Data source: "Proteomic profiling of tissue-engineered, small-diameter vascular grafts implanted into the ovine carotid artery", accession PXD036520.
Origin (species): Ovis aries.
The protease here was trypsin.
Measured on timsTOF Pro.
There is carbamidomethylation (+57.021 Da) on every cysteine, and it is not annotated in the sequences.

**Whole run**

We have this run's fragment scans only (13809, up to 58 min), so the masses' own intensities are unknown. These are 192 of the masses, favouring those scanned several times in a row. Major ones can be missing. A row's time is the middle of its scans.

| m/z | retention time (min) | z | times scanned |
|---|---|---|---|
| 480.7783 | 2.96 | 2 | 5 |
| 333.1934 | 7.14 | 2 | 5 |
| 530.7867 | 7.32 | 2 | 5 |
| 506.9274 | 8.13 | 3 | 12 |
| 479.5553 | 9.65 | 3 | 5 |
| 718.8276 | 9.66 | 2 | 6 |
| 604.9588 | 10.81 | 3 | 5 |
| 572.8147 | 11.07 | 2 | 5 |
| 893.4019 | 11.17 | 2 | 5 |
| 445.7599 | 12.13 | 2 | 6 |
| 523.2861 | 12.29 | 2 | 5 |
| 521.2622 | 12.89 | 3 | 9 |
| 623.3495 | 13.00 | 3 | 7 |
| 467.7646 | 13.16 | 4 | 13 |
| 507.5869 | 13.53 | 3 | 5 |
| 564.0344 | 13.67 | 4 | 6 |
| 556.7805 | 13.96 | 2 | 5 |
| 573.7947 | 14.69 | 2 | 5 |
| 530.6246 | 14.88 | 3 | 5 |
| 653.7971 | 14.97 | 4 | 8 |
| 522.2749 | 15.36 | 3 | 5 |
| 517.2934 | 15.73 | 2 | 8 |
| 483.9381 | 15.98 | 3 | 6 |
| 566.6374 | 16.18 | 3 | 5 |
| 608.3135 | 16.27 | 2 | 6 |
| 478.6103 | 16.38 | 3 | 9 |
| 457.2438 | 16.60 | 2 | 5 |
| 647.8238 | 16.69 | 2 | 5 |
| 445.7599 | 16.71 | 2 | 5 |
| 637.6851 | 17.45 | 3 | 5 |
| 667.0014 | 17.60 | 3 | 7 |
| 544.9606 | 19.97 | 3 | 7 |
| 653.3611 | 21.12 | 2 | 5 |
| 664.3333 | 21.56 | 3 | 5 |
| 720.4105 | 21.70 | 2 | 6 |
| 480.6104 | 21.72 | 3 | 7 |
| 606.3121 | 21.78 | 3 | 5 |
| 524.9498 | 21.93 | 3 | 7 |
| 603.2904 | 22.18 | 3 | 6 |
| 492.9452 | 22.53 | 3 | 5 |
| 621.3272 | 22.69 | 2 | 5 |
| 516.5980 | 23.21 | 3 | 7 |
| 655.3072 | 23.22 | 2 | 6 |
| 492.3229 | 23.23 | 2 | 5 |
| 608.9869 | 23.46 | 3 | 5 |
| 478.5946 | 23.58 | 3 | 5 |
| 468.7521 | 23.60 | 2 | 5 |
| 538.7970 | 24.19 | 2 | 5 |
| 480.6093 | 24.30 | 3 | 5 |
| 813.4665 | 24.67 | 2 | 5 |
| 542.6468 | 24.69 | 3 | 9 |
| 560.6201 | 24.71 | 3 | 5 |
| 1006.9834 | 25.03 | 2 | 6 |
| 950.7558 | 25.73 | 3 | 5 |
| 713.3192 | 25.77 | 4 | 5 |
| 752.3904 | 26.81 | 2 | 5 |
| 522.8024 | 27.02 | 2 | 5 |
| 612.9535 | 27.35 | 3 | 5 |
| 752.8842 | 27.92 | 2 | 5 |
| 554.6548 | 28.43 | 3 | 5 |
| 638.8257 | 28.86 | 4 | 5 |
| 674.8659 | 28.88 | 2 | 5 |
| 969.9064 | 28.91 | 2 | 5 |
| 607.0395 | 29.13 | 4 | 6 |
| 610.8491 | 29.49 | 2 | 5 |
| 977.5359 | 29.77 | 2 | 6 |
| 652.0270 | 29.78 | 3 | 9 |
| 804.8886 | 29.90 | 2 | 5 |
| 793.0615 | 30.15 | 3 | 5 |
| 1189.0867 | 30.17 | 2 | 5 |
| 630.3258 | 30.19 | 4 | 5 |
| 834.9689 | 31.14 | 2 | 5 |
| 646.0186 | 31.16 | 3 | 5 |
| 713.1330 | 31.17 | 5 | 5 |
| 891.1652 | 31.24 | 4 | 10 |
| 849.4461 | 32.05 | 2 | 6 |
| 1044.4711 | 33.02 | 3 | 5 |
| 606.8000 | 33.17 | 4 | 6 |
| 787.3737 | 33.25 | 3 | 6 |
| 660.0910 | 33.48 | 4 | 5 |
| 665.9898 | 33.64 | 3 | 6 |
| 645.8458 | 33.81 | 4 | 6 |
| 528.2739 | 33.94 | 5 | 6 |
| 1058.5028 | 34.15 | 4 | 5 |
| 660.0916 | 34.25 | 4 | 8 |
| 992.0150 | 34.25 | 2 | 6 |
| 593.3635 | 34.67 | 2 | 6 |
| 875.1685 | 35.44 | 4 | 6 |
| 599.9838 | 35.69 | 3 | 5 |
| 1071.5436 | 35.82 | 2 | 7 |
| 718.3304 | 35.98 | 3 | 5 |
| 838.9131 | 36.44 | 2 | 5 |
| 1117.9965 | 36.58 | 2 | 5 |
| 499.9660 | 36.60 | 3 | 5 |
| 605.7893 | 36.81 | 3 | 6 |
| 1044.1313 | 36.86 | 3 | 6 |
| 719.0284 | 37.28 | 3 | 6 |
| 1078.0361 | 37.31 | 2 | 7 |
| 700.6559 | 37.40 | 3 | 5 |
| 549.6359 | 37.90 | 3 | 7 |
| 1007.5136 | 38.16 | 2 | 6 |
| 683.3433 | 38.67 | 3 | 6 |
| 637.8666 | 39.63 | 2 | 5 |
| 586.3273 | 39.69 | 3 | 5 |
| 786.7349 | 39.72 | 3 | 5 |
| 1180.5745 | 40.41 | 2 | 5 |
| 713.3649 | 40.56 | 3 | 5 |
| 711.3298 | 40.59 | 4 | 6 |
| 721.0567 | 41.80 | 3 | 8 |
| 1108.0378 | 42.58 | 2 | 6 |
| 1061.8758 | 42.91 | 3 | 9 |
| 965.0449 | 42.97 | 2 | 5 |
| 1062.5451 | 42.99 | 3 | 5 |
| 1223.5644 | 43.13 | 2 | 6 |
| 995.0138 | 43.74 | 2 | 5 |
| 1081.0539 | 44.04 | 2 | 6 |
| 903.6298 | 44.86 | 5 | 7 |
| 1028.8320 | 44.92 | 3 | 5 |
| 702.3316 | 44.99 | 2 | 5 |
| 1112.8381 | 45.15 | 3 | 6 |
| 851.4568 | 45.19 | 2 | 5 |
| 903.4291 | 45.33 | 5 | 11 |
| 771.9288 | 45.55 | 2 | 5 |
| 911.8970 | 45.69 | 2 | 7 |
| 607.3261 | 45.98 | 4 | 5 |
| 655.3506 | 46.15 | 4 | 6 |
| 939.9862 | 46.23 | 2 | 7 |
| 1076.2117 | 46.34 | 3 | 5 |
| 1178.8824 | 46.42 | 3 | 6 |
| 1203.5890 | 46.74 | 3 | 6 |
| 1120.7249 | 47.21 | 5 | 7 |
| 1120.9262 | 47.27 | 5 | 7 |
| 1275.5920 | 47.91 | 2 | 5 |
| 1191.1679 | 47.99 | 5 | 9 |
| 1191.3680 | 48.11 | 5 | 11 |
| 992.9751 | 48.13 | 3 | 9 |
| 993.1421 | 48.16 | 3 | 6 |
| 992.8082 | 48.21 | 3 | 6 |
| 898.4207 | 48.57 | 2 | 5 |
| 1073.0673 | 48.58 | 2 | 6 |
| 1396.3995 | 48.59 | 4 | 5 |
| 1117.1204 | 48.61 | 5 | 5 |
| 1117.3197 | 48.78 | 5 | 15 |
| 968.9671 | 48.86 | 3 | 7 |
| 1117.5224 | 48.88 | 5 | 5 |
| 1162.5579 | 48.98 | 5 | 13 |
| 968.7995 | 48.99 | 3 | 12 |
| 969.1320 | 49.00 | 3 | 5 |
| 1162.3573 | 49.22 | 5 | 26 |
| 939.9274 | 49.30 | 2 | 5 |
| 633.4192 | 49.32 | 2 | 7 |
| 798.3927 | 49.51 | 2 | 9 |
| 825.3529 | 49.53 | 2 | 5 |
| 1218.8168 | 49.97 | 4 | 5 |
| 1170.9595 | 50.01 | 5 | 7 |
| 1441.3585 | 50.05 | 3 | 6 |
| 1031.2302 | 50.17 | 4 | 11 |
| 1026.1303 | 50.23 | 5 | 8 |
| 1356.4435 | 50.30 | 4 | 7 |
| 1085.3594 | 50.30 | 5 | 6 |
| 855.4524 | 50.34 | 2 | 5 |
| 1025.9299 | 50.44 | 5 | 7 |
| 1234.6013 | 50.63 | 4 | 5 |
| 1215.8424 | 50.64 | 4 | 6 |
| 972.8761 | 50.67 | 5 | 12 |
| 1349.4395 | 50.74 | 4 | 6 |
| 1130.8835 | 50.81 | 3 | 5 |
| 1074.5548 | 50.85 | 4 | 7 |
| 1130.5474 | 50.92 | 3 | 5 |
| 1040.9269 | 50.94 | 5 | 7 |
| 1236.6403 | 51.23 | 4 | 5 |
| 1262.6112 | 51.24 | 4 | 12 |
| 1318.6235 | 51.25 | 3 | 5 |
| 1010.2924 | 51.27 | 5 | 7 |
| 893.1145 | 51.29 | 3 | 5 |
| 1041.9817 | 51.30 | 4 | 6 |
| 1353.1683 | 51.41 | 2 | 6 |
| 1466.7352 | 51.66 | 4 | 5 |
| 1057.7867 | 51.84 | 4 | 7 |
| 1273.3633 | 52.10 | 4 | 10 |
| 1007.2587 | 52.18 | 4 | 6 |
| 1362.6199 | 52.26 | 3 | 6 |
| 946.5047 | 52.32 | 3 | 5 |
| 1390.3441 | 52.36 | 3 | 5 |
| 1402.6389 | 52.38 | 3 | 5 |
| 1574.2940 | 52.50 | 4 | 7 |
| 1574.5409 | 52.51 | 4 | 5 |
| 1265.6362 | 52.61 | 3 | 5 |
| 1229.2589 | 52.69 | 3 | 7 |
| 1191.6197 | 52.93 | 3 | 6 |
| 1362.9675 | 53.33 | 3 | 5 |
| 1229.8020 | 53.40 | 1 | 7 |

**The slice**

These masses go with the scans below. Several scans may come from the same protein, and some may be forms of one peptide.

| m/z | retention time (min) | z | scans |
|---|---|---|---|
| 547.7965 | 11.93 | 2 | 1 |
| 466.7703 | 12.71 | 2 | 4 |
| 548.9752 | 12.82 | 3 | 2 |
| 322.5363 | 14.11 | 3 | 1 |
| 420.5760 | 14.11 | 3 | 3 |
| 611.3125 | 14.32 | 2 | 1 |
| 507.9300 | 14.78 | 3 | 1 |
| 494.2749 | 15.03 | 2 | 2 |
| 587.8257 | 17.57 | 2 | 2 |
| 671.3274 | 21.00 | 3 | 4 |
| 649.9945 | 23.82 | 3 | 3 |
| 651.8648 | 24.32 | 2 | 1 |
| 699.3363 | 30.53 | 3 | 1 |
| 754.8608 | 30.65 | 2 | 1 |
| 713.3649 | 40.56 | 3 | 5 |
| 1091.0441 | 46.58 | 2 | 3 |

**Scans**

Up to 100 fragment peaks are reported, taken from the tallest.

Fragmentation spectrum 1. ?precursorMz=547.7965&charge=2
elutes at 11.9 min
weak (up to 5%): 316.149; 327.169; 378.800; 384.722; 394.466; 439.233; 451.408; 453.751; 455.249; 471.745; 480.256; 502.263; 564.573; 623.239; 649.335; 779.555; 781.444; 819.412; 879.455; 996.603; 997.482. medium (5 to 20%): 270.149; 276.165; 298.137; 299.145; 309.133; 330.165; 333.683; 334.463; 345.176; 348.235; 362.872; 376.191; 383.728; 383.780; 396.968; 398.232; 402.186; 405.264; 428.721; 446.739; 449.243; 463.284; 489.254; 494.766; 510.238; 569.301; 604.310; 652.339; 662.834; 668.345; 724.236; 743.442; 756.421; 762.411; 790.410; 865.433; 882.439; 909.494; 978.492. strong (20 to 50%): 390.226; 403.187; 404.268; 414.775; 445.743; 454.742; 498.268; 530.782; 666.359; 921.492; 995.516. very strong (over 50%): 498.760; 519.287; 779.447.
Match: VSELFDKTR (high)
Peak annotations: y2 +TR (276.17), y3 +K (404.27), y4 +D (519.29), y5 +F (666.36), y5++ (333.68), y6 +L (779.45), y6++ (390.23), y7++ +E (454.74), y8 +S (995.52), y8++ (498.27), b3 +VSE (316.15), b7 (819.41), y4-NH3 (502.26), y5-NH3 (649.34), y6-NH3 (762.41), y7-H2O++ (445.74), y8-NH3 (978.49), y8-H2O++ (489.25), b3-H2O (298.14), internal DKT-H2O (327.17), internal SEL (330.17), internal DKT (345.18)

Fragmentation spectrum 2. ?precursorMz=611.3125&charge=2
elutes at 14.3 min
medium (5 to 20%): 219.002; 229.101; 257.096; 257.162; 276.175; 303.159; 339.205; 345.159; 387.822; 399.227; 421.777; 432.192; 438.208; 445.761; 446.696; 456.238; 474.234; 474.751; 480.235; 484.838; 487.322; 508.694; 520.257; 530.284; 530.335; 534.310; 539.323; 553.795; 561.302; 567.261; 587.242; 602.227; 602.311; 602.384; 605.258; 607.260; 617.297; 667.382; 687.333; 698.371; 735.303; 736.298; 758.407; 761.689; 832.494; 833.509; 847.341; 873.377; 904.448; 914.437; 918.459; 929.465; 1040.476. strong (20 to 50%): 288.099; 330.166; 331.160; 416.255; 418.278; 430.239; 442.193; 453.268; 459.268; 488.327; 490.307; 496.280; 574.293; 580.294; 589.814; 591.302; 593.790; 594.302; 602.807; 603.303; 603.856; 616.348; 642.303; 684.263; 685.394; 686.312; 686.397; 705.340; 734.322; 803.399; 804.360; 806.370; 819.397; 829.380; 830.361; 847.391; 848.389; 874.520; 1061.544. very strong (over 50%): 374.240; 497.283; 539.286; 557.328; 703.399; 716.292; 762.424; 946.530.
Match: (+43.01)-TMDKSELVQK (fairly high)
Peak annotations: y3 +VQK (374.24), y4 +L (487.32), y6 +SE (703.40), y7++ +K (416.26), y8 +D (946.53), y9++ +M (539.29), b6 (735.30), b7 +L (848.39), b8++ +V (474.23), y2-H2O (257.16), y6-H2O (685.39), y9-H2O++ (530.28), b7-H2O (830.36), prec-H2O++ (602.31), prec-NH3++ (602.81)

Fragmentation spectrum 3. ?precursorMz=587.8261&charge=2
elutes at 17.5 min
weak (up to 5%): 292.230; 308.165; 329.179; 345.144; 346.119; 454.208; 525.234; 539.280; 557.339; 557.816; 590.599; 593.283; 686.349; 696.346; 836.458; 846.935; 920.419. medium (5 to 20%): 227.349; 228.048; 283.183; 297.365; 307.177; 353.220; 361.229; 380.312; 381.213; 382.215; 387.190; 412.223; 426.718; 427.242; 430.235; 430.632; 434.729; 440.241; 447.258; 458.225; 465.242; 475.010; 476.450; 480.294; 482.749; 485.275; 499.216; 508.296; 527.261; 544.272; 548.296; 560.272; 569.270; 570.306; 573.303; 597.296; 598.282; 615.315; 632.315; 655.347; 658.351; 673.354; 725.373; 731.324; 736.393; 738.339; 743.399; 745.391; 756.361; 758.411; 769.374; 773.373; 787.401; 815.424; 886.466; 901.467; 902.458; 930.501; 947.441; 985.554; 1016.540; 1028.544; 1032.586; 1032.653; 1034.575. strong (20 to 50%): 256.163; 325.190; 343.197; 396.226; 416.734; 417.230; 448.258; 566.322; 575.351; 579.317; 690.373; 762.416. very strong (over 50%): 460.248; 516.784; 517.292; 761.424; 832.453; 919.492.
Match: (+43.01)-VLSAADKSNVK (fairly high)
Peak annotations: y4 (447.26), y5 +K (575.35), y6 +D (690.37), y7 +A (761.42), y7++ (381.21), y8 +A (832.45), y8++ (416.73), y9 +S (919.49), y9++ (460.25), y10 +L (1032.59), y10++ (516.78), b2 +(+43.01)-VL (256.16), b3 +S (343.20), b5 +AA (485.28), b8 +DKS (815.42), b9++ +N (465.24), b10 +V (1028.54), y4-NH3 (430.24), y5-H2O (557.34), y6-NH3 (673.35), y7-H2O (743.40), y9-H2O (901.47), y9-NH3 (902.46), b3-H2O (325.19), b4-H2O (396.23), prec-NH3++ (579.32), internal SAAD (345.14)

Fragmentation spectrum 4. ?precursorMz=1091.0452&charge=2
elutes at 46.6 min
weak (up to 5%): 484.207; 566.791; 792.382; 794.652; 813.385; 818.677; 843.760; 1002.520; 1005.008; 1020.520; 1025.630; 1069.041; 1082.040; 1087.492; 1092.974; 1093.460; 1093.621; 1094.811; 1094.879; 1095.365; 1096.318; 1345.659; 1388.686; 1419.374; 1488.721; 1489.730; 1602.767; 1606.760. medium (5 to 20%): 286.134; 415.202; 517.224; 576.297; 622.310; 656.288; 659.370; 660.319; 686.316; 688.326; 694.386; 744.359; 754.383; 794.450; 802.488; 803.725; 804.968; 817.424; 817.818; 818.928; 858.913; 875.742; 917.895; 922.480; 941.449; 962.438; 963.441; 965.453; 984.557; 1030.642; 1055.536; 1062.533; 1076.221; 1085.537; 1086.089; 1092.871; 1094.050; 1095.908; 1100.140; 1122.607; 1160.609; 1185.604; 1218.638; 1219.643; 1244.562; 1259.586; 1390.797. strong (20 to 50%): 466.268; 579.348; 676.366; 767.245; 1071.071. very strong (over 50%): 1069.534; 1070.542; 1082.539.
Match: (+43.01)-EIFDSRGNPTVEVDLFTAK (fairly high)
Peak annotations: y4 (466.27), y5 +L (579.35), y6 +D (694.39), y8 +EV (922.48), y10 +TV (1122.61), y11 +P (1219.64), y15++ (817.42), y18++ +IFD (1005.01), b2 +(+43.01)-EI (286.13), b8 (962.44), b11 +PTV (1259.59), b13++ +EV (744.36), b14 +D (1602.77), y6-H2O (676.37), b3-H2O (415.20), b12-NH3++ (686.32), prec-H2O++ (1082.04), prec-NH3++ (1082.54), b8 isotope (963.44)

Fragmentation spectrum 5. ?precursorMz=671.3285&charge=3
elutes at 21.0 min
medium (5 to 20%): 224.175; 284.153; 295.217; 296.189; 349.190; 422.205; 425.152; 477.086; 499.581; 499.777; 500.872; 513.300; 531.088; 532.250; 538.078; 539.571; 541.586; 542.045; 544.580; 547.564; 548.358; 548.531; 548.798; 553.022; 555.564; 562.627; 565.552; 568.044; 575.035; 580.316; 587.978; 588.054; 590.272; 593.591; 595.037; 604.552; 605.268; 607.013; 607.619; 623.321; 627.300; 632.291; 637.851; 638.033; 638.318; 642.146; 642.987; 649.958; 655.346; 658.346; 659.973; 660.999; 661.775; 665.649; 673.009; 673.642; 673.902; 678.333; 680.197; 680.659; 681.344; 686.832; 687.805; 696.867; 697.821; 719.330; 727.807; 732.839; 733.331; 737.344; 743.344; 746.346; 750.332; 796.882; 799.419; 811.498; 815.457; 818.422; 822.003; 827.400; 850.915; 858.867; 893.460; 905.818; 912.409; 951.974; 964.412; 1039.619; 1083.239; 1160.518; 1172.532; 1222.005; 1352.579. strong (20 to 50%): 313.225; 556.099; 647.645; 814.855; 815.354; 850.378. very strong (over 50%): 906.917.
Match: AKLAEQAERYDDMAAAMK (fairly high)
Peak annotations: y3 +AMK (349.19), y7 (737.34), y13++ (750.33), y14++ +E (814.86), y15++ +A (850.38), y16++ +L (906.92), y17+++ +K (647.65), b3 +AKL (313.23), b5 +AE (513.30), b11++ (638.32), b14++ +DMA (796.88), y6-NH3 (605.27), y7-H2O (719.33), b3-H2O (295.22), b12-H2O++ (686.83), prec-NH3+++ (665.65), y14++ isotope (815.35)

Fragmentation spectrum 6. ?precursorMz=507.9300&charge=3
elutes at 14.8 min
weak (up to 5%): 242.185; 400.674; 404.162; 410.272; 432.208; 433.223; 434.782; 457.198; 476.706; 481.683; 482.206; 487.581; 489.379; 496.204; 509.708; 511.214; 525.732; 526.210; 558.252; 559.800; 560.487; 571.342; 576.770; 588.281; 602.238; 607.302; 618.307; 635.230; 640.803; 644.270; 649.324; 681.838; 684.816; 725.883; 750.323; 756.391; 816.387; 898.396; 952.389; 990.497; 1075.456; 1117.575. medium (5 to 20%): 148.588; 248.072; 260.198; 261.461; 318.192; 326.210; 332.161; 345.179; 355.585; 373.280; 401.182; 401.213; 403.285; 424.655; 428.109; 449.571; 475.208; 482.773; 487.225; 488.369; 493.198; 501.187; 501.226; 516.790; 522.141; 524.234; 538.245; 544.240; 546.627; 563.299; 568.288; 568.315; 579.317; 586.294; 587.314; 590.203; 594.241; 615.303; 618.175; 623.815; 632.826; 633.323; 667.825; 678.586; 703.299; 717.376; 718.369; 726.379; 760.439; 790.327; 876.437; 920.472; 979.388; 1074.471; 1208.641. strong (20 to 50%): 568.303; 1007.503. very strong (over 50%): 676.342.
Match: AVSEKSCNCLLLK (high)
Peak annotations: y2 +LK (260.20), y3 +L (373.28), y6 +NCL (760.44), y7 +C (920.47), y8 +S (1007.50), y9++ +K (568.30), y10++ +E (632.83), y11++ +S (676.34), y12++ +V (725.88), y2-H2O (242.19), y10-H2O++ (623.82), y11-NH3++ (667.83), b9-H2O++ (509.71), internal SEK (345.18), internal SEKS (432.21), y10++ isotope (633.32)

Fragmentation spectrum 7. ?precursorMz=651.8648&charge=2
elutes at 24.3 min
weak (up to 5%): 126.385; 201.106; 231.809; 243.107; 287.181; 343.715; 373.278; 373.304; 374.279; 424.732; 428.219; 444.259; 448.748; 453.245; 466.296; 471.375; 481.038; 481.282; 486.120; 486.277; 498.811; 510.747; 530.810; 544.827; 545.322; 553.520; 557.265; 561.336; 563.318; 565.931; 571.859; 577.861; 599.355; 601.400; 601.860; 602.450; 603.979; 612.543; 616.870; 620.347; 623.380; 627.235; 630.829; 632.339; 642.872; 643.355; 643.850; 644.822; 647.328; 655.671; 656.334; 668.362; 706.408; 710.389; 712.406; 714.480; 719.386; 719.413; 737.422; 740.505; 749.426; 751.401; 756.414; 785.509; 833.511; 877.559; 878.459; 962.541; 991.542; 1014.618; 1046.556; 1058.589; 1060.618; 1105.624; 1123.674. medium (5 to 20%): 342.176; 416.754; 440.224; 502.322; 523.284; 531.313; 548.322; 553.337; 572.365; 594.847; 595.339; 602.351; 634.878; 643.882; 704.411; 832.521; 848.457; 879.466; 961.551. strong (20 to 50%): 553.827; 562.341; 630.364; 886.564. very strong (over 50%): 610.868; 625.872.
Match: (+43.01)-AGAVEKGVPLYR (medium)
Peak annotations: y4 (548.32), y6 +GV (704.41), y7++ +K (416.75), y8 +E (961.55), y8++ (481.28), y9 +V (1060.62), y9++ (530.81), y11++ +GA (594.85), b3 +(+43.01)-AGA (243.11), b4 +V (342.18), b7 +EKG (656.33), y5-NH3 (630.36), prec-NH3++ (643.36)

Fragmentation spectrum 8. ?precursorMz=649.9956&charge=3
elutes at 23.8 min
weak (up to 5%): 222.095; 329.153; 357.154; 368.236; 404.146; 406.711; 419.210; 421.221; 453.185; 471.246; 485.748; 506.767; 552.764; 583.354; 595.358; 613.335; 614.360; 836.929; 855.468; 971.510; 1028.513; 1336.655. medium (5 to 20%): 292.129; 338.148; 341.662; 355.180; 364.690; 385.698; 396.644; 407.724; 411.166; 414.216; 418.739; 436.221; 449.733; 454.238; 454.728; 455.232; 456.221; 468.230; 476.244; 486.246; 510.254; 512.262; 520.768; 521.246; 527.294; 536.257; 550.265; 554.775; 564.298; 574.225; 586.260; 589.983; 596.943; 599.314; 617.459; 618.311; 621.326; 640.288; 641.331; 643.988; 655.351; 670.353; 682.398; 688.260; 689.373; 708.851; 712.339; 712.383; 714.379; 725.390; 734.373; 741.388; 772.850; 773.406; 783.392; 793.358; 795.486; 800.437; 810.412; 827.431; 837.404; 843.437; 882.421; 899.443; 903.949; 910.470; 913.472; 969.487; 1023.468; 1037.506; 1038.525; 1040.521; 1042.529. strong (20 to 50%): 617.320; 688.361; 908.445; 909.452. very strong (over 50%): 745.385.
Match: AAWGKVGGNAGAYGAEALER (fairly high)
Peak annotations: y5 (617.32), y6 +A (688.36), y7 +G (745.39), y8 +Y (908.45), y8++ (454.73), y17++ (810.41), b6 (613.34), b9++ +GGN (421.22), b11 +AG (969.49), b12 +A (1040.52), b12++ (520.77), y5-H2O (599.31), y6-H2O (670.35), y15-H2O++ (708.85), b11-H2O++ (476.24), b12-NH3++ (512.26), prec-H2O+++ (643.99), internal GAY (292.13), y8++ isotope (455.23), y8 isotope (909.45)

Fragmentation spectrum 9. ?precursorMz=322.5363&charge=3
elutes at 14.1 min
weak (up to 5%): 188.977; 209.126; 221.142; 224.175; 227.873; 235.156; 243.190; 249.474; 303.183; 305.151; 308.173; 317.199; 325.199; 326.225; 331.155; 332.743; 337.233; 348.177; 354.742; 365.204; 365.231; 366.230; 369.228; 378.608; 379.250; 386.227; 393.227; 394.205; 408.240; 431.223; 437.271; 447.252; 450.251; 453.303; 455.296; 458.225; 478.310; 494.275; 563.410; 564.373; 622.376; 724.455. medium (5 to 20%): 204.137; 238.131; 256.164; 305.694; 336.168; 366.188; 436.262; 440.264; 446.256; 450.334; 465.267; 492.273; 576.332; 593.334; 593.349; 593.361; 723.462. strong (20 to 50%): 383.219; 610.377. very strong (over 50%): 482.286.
Match: (+42.01)-SILKVHAR (fairly high)
Peak annotations: y3 +HAR (383.22), y4 +V (482.29), y5 +K (610.38), y5++ (305.69), y6 +L (723.46), y3-H2O (365.20), y3-NH3 (366.19), y5-NH3 (593.35), internal VHA (308.17), internal KVH (365.23)

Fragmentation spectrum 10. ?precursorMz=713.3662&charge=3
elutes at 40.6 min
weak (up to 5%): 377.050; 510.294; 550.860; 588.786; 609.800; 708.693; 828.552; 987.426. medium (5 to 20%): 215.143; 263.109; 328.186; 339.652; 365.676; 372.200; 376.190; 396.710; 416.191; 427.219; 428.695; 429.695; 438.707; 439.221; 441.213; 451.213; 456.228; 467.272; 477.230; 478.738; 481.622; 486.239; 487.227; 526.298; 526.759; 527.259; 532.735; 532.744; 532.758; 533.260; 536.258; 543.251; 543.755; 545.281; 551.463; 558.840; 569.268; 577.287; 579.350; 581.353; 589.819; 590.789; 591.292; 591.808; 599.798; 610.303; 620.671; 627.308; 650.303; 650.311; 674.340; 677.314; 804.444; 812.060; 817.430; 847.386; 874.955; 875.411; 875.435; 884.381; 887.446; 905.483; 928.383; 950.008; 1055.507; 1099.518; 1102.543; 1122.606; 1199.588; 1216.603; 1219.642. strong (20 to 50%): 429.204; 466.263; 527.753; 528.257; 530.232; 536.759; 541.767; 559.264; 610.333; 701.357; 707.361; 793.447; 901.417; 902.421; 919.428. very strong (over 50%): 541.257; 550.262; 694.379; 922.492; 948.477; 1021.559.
Relative to scan 4, the neutral mass is about 43.00 Da lighter. Recurring here: scan 4's y4, y5, y6, y8, y10, y11 and y15++. Shifted by that mass: scan 4's b8 to 919.43, b11 to 1216.60.
Match: EIFDSRGNPTVEVDLFTAK (high)
Peak annotations: y4 (466.26), y5 +L (579.35), y6 +D (694.38), y7 +V (793.45), y8 +E (922.49), y9 +V (1021.56), y10 +T (1122.61), y11 +P (1219.64), y11++ (610.33), y15++ (817.43), y16++ +D (874.96), y17++ +F (948.48), b8 (919.43), b10++ +PT (559.26), b11 +V (1216.60), b4-H2O (487.23), b6-H2O++ (365.68), b8-H2O (901.42), b8-H2O++ (451.21), b10-H2O (1099.52), b10-H2O++ (550.26), b11-H2O++ (599.80), a2 (215.14), prec-H2O+++ (707.36), internal VEV (328.19), internal IFD (376.19), internal DSRG (416.19), internal PTVE (427.22)

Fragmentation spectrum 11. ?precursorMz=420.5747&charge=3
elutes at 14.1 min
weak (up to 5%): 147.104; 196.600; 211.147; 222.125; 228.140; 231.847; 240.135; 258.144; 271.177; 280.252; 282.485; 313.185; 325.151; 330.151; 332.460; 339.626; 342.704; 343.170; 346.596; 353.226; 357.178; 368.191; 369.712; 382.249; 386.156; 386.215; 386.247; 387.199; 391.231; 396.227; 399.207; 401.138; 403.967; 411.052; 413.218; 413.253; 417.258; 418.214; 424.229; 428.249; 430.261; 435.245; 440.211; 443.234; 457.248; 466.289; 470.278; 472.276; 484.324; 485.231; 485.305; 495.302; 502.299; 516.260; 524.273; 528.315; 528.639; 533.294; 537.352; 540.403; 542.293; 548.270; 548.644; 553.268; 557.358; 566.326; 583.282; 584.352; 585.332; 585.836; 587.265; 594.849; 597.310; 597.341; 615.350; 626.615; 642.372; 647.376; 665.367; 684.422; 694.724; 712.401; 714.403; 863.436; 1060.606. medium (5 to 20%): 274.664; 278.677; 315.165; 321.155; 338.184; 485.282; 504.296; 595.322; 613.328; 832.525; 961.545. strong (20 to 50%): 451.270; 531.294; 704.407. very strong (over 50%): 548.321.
Match: AGAVEKGVPLYR (high)
Peak annotations: y2 +YR (338.18), y3 +L (451.27), y4 +P (548.32), y4++ (274.66), y5 +V (647.38), y6 +G (704.41), y8 +EK (961.55), y9 +V (1060.61), y10++ +A (566.33), y11++ +G (594.85), b7 (613.33), b8 +V (712.40), y2-NH3 (321.16), y4-NH3 (531.29), y8-H2O++ (472.28), y11-H2O++ (585.84), b7-H2O (595.32), b9-H2O++ (396.23), a7 (585.33), internal EK-H2O (240.14), internal EK (258.14), internal EKG (315.17), internal GAVE (357.18), internal AVEK (428.25)

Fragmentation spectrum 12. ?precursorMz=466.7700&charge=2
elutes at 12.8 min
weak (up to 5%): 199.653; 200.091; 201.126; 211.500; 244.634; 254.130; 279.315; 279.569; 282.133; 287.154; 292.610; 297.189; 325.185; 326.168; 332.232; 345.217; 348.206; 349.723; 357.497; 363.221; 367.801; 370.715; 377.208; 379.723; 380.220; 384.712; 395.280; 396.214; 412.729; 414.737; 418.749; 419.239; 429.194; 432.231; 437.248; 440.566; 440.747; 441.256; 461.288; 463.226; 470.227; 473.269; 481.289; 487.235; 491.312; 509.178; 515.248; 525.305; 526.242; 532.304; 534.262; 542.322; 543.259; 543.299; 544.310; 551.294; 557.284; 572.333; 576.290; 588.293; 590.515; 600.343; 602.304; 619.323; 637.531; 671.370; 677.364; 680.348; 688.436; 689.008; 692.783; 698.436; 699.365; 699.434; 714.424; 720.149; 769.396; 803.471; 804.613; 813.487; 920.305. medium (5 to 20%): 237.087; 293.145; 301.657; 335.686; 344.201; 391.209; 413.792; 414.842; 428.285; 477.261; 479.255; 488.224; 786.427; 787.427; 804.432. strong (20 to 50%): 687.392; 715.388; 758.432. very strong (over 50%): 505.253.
Match: SFRNPLAK (high)
Peak annotations: y4 (428.29), y5 +N (542.32), y6 +R (698.44), y6++ (349.72), b3 +SFR (391.21), b4 +N (505.25), b5 +P (602.30), b5++ (301.66), b6 +L (715.39), b7 +A (786.43), y2-NH3 (201.13), y5-NH3 (525.31), y7-NH3++ (414.74), b4-H2O (487.24), b4-NH3 (488.22), b5-NH3++ (293.15), b7-NH3 (769.40), b7-H2O++ (384.71), a3 (363.22), a4 (477.26), a6 (687.39), a7 (758.43), internal NPL (325.19), internal RNPL (481.29)

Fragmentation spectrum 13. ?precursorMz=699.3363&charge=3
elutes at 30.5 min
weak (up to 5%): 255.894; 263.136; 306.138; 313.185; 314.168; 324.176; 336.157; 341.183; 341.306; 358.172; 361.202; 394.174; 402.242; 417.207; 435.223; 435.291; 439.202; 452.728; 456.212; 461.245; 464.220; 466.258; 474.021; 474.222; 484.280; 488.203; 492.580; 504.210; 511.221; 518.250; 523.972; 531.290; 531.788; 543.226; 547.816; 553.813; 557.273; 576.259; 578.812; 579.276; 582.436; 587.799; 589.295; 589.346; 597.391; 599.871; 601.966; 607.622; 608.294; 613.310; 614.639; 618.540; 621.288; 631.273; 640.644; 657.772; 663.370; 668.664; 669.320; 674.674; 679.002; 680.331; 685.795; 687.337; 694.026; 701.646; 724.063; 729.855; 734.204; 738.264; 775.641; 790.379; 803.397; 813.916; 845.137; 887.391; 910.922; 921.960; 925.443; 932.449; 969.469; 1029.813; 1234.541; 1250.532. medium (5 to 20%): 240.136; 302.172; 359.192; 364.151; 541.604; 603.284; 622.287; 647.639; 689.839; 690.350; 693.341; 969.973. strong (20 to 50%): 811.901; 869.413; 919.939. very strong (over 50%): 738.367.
Match: GTVTDFPGFNERADAETLR (fairly high)
Peak annotations: y8++ (466.26), y10++ +NE (587.80), y12++ +GF (689.84), y13++ +P (738.37), y14++ +F (811.90), y15++ +D (869.41), y16++ +T (919.94), y17++ +V (969.47), y18+++ +T (680.33), b4 (359.19), b5 +D (474.22), b6 +F (621.29), y6-NH3 (687.34), y10-NH3++ (579.28), y13-NH3++ (729.86), y14-NH3++ (803.40), y16-H2O++ (910.92), b3-H2O (240.14), b4-H2O (341.18), b5-H2O (456.21), b6-H2O (603.28), prec-H2O+++ (693.34), internal TVT (302.17), internal TDF (364.15)

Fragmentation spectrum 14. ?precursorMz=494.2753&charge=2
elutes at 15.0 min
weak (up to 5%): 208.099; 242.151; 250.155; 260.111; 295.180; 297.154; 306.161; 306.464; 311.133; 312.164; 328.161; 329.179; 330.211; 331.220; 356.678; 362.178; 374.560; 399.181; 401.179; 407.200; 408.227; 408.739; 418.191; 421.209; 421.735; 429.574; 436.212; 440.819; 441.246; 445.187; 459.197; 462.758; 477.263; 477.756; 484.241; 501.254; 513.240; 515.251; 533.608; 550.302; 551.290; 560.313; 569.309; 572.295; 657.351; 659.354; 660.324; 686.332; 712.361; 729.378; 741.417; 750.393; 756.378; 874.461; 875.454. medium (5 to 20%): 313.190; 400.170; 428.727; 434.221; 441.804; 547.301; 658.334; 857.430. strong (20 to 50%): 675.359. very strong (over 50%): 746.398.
Match: LQAQIQMR (high)
Peak annotations: y2 +MR (306.16), y3 +Q (434.22), y4 +I (547.30), y5 +Q (675.36), y6 +A (746.40), y7 +Q (874.46), b2 +LQ (242.15), b3 +A (313.19), b4 +Q (441.25), y5-NH3 (658.33), y6-NH3 (729.38), y7-NH3 (857.43), b3-H2O (295.18), internal QAQ (328.16), internal QIQM (501.25)

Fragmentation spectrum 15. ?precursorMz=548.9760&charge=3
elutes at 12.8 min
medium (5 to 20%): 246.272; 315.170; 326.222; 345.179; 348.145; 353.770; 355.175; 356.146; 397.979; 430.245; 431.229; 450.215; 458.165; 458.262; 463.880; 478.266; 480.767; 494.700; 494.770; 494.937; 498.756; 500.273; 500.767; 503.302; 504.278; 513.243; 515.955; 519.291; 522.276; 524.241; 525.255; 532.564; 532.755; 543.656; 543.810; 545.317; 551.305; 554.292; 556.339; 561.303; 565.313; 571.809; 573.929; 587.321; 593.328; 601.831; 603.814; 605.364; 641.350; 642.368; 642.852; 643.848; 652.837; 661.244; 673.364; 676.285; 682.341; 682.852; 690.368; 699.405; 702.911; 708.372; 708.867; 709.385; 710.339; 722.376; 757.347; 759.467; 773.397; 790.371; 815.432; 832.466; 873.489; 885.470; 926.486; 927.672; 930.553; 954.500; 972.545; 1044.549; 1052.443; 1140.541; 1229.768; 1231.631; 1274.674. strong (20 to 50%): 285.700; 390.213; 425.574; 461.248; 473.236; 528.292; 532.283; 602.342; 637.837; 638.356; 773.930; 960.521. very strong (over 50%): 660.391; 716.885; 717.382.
Match: VLSAADKSNVKAAWGK (high)
Peak annotations: y3 +WGK (390.21), y4 +A (461.25), y5 +A (532.28), y6 +K (660.39), y8 +NV (873.49), y9 +S (960.52), y9++ (480.77), y12 +ADK (1274.67), y12++ (637.84), y13++ +A (673.36), y14++ +S (716.89), y11-H2O++ (593.33), y14-NH3++ (708.37)

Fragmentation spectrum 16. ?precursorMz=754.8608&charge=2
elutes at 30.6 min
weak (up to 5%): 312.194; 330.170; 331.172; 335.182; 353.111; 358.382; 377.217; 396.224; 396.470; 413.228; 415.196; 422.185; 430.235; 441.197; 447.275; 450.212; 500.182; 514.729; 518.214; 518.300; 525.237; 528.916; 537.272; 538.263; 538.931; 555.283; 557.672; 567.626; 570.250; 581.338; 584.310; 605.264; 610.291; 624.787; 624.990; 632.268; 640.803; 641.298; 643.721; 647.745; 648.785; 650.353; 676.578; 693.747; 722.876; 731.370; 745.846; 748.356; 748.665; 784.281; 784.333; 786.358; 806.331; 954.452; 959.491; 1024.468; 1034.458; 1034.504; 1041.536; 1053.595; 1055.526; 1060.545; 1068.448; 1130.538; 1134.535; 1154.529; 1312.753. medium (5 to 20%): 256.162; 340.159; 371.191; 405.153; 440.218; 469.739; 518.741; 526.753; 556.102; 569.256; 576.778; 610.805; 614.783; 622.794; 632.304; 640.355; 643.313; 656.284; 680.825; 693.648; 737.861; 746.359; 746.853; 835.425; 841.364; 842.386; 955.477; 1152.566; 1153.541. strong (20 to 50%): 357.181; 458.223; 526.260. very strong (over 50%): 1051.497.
Match: DLQTPLGQSFSCR (high)
Peak annotations: y3 +SCR (422.19), y4 +F (569.26), y5 +S (656.28), y6 +Q (784.33), y7 +G (841.36), y8 +L (954.45), y9 +P (1051.50), y9++ (526.26), y10 +T (1152.57), y10++ (576.78), y11++ +Q (640.80), b3 +DLQ (357.18), b4 +T (458.22), b5 +P (555.28), y3-NH3 (405.15), y9-NH3 (1034.46), y10-H2O (1134.54), y11-NH3++ (632.30), b4-H2O (440.22), b4-NH3 (441.20), b5-H2O (537.27), b6-H2O (650.35), b8-H2O (835.43), prec-H2O++ (745.85), prec-NH3++ (746.36), internal TPL (312.19), internal PLGQ (396.22)

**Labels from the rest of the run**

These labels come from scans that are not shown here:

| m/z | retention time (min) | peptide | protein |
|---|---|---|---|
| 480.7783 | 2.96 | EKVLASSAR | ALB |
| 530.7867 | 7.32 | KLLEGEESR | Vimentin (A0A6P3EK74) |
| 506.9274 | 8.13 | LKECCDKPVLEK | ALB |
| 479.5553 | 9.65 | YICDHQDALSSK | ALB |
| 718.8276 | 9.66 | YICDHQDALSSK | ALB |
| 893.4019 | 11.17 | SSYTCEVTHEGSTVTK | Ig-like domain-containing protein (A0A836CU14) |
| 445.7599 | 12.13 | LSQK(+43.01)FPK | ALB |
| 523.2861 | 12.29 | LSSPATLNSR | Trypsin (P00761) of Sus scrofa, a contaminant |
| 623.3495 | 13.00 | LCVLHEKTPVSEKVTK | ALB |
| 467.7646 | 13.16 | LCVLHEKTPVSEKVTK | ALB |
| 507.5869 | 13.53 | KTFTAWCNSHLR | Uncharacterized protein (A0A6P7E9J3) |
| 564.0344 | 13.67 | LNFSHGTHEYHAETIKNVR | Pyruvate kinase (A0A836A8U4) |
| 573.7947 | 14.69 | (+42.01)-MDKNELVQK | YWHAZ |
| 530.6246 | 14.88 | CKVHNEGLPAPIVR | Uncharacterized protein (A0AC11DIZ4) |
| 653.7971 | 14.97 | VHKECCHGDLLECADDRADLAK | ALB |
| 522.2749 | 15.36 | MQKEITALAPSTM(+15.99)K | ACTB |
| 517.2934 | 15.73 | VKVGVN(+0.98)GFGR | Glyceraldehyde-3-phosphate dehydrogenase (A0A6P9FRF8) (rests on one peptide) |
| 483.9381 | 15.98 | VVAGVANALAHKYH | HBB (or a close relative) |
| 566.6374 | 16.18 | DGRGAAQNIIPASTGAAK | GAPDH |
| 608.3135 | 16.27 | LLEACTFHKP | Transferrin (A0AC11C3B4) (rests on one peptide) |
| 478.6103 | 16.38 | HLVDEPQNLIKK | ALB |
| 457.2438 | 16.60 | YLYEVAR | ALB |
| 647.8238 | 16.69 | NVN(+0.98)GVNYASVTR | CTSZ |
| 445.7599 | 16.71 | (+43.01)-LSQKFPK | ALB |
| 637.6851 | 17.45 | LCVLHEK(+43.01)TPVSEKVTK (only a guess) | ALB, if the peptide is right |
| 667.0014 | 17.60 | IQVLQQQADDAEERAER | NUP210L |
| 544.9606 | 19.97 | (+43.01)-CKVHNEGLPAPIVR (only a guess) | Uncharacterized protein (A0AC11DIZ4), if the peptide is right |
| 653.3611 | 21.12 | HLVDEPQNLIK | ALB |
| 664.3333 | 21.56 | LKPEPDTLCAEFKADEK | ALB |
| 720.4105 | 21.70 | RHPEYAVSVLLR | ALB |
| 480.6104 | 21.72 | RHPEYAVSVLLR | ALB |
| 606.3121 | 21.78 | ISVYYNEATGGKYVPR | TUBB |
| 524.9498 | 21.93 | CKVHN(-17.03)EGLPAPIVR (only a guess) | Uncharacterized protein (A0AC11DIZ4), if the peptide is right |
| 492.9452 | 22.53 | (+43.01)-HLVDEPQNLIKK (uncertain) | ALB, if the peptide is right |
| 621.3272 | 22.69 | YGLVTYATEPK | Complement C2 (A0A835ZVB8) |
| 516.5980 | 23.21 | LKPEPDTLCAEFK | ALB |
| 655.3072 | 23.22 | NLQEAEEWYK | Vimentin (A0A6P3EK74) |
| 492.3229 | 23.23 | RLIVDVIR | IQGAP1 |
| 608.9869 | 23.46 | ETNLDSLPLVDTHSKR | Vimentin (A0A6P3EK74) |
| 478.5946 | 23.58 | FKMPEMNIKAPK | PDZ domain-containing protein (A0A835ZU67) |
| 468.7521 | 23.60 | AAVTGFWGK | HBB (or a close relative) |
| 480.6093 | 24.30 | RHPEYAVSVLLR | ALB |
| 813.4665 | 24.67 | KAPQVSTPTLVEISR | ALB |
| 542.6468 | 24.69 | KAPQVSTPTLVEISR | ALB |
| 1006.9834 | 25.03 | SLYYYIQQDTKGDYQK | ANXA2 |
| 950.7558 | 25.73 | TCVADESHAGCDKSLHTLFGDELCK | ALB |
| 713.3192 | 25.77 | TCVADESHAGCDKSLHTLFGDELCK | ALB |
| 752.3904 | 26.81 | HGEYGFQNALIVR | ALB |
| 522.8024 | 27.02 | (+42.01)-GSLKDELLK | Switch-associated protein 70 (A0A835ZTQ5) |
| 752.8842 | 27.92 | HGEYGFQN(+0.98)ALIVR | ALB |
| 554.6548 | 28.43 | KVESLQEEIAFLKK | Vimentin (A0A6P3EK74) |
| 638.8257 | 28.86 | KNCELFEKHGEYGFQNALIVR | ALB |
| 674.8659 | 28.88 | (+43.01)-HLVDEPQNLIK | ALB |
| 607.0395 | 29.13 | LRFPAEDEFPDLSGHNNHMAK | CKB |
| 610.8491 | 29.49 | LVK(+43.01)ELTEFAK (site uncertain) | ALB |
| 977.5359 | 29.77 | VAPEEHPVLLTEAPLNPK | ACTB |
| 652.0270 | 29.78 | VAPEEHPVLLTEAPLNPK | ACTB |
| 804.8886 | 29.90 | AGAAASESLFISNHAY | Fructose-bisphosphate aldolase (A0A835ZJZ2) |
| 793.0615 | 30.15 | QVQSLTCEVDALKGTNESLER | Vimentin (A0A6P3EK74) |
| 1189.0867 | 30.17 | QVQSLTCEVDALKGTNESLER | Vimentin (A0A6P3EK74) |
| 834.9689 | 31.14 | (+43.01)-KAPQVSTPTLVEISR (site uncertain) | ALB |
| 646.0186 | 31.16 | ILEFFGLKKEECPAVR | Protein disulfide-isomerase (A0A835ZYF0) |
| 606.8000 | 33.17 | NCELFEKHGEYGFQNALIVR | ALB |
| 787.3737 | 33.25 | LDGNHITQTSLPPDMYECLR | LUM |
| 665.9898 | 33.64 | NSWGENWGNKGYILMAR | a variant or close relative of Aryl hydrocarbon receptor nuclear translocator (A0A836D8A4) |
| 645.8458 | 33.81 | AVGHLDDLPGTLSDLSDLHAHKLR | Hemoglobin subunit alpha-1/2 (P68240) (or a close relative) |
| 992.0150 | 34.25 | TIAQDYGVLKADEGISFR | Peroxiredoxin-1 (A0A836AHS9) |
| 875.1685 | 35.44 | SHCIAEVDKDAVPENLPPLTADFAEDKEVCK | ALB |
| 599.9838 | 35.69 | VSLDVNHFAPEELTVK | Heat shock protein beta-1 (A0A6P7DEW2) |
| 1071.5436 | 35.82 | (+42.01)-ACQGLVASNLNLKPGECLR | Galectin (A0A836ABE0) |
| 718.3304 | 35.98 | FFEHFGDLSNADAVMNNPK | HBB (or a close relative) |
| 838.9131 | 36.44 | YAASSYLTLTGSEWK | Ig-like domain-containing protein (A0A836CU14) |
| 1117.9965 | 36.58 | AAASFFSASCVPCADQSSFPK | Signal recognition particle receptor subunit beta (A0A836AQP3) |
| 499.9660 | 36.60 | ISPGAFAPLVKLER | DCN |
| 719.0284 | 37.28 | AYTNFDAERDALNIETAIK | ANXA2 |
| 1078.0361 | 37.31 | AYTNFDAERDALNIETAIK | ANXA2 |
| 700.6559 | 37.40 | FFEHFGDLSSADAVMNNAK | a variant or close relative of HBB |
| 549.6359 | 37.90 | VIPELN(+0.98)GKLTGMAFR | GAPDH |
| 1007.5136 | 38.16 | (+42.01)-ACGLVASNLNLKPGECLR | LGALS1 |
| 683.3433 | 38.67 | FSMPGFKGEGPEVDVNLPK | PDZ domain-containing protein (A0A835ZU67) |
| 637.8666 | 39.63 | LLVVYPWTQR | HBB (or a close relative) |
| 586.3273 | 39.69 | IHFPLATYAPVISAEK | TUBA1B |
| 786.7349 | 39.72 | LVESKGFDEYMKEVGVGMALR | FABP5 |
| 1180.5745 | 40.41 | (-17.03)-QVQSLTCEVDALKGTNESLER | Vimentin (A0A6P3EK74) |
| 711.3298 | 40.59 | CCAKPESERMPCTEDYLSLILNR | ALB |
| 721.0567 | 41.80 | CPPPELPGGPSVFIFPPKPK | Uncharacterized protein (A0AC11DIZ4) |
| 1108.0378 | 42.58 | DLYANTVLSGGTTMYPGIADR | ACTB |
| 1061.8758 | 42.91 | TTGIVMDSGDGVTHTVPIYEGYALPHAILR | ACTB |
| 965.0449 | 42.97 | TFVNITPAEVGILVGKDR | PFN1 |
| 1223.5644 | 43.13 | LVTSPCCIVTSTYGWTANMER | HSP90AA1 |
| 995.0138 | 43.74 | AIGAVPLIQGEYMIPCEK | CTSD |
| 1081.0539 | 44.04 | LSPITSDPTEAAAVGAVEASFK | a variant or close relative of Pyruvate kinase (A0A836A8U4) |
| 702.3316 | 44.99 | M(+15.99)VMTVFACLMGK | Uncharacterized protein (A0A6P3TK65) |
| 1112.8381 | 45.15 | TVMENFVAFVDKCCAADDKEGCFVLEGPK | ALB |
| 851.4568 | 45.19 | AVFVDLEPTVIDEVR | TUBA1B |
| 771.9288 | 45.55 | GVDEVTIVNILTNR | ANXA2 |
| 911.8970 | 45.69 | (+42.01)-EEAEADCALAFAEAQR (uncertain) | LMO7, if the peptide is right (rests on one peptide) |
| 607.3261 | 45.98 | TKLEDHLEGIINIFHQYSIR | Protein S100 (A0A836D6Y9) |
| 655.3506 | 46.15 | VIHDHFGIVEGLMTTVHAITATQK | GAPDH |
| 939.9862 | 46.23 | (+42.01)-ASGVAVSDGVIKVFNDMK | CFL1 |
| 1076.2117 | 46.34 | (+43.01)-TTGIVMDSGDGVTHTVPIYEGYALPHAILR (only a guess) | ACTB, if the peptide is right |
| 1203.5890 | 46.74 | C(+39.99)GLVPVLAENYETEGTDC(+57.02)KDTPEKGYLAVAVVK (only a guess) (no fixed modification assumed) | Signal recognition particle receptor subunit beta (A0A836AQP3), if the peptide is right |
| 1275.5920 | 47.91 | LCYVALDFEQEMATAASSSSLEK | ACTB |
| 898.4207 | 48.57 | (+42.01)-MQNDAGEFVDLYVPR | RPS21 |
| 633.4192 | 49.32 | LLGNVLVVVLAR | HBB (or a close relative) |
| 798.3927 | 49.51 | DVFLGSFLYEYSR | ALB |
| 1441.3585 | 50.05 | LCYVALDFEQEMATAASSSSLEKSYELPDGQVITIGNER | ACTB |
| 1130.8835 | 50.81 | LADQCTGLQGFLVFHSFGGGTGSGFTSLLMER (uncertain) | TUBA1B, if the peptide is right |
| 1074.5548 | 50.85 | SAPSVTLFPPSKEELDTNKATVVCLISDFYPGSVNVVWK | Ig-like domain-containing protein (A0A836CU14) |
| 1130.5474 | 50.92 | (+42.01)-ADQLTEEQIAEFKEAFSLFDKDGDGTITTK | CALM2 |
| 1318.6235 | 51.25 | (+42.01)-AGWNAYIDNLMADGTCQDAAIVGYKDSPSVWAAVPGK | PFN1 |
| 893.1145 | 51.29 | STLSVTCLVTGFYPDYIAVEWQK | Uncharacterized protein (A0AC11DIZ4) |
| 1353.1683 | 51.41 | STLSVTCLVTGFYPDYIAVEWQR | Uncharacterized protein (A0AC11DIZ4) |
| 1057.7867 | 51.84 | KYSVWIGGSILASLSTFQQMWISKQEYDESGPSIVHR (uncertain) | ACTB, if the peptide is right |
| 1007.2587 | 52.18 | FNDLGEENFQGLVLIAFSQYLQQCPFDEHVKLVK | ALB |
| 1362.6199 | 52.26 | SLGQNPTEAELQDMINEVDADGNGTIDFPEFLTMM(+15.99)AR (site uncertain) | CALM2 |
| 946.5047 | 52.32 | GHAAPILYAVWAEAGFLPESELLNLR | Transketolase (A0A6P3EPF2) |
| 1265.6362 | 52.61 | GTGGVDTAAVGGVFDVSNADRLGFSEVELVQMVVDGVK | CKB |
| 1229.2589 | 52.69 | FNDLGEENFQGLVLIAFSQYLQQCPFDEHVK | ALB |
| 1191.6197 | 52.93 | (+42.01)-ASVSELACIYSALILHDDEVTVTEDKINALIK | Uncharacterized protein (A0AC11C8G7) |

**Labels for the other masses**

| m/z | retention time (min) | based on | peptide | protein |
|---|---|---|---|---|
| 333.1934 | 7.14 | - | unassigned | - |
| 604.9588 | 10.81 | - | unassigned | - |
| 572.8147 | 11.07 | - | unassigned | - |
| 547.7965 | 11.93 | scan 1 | VSELFDKTR | SNX6 |
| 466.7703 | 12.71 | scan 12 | SFRNPLAK | phosphopyruvate hydratase (A0A836A8M8) |
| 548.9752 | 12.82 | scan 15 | VLSAADKSNVKAAWGK | Hemoglobin subunit alpha-1/2 (P68240) (or a close relative) |
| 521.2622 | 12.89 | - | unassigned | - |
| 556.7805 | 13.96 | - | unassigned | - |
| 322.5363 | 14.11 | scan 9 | (+42.01)-SILKVHAR | phosphopyruvate hydratase (A0A836A8M8) |
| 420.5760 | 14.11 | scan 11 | AGAVEKGVPLYR | phosphopyruvate hydratase (A0A836A8M8) |
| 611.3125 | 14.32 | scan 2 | (+43.01)-TMDKSELVQK | 14-3-3 domain-containing protein (A0A835ZWV0) |
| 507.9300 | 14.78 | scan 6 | AVSEKSCNCLLLK | phosphopyruvate hydratase (A0A836A8M8) |
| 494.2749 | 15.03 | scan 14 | LQAQIQMR | Macrosialin (A0A6P3E7W4) |
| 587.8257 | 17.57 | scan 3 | (+43.01)-VLSAADKSNVK | Hemoglobin subunit alpha-1/2 (P68240) (or a close relative) |
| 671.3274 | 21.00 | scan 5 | AKLAEQAERYDDMAAAMK | 14-3-3 domain-containing protein (A0A835ZWV0) |
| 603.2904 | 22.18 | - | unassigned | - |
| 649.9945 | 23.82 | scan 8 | AAWGKVGGNAGAYGAEALER | Hemoglobin subunit alpha-1/2 (P68240) (or a close relative) |
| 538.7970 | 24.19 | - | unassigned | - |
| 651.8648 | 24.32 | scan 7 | (+43.01)-AGAVEKGVPLYR (uncertain) | phosphopyruvate hydratase (A0A836A8M8), if the peptide is right |
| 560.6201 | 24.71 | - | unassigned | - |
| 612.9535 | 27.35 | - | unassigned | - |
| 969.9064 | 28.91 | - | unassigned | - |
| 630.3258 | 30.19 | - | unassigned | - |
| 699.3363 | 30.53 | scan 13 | GTVTDFPGFNERADAETLR | Annexin (A0A6P3TEE5) |
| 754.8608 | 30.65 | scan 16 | DLQTPLGQSFSCR | Macrosialin (A0A6P3E7W4) |
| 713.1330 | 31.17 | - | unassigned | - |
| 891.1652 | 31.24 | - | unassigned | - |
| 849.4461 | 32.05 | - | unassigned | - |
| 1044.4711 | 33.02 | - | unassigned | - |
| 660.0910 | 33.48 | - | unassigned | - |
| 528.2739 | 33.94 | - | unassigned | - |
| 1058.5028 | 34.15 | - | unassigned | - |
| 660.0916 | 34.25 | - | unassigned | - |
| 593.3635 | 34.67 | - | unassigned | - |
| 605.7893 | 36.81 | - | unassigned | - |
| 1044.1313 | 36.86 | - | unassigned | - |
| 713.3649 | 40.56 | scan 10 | EIFDSRGNPTVEVDLFTAK | phosphopyruvate hydratase (A0A836A8M8) |
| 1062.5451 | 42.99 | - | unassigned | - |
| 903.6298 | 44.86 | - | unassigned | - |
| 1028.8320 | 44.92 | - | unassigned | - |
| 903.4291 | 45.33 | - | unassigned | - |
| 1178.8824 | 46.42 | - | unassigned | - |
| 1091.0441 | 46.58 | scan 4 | (+43.01)-EIFDSRGNPTVEVDLFTAK | phosphopyruvate hydratase (A0A836A8M8) |
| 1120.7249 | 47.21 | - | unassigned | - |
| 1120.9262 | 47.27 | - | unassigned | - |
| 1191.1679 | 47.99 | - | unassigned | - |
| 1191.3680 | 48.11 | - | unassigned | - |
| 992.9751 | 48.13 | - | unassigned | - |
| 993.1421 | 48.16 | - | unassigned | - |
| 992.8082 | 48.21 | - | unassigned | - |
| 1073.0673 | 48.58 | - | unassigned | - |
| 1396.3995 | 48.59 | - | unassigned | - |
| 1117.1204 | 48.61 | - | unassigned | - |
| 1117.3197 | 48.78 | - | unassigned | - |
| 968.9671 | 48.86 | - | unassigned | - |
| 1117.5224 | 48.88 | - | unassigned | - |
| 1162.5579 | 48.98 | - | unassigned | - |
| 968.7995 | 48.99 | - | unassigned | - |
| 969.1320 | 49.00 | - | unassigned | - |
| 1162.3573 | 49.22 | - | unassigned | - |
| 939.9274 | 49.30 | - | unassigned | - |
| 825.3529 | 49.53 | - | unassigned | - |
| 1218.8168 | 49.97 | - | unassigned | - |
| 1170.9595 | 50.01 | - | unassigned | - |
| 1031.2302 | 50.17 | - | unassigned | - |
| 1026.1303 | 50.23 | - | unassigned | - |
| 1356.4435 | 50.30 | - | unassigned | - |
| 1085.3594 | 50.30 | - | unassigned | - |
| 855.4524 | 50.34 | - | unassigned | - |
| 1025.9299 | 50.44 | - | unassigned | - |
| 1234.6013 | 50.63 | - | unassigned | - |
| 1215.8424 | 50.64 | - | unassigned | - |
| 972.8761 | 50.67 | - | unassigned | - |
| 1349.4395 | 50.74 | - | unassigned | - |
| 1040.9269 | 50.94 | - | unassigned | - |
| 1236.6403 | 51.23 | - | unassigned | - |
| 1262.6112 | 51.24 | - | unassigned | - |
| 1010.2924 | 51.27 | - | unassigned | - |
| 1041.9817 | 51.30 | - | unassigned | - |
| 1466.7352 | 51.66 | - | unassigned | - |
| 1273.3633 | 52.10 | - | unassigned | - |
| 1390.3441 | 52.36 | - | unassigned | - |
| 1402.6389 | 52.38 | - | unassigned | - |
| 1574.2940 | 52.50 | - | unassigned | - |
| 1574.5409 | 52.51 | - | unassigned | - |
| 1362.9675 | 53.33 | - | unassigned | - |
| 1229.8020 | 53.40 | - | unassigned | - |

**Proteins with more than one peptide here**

- Scans 2 and 5: 2 peptides of 14-3-3 domain-containing protein (JEQ12_004667, A0A835ZWV0). These scans cover residues 56-83 of its 300 residues.
- Scans 3, 8 and 15: 3 peptides of Hemoglobin subunit alpha-1/2 (P68240). These scans cover residues 2-32 of its 142 residues.
- Scans 4, 6, 9, 10, 11 and 12: 5 peptides of phosphopyruvate hydratase (JEQ12_003735, A0A836A8M8). These scans cover residues 19-45, 138-149, 348-360 and 444-451 of its 451 residues. Scan 7 may belong here too.
- Scans 14 and 16: 2 peptides of Macrosialin (JEQ12_003084, A0A6P3E7W4). These scans cover residues 153-160 and 247-259 of its 335 residues.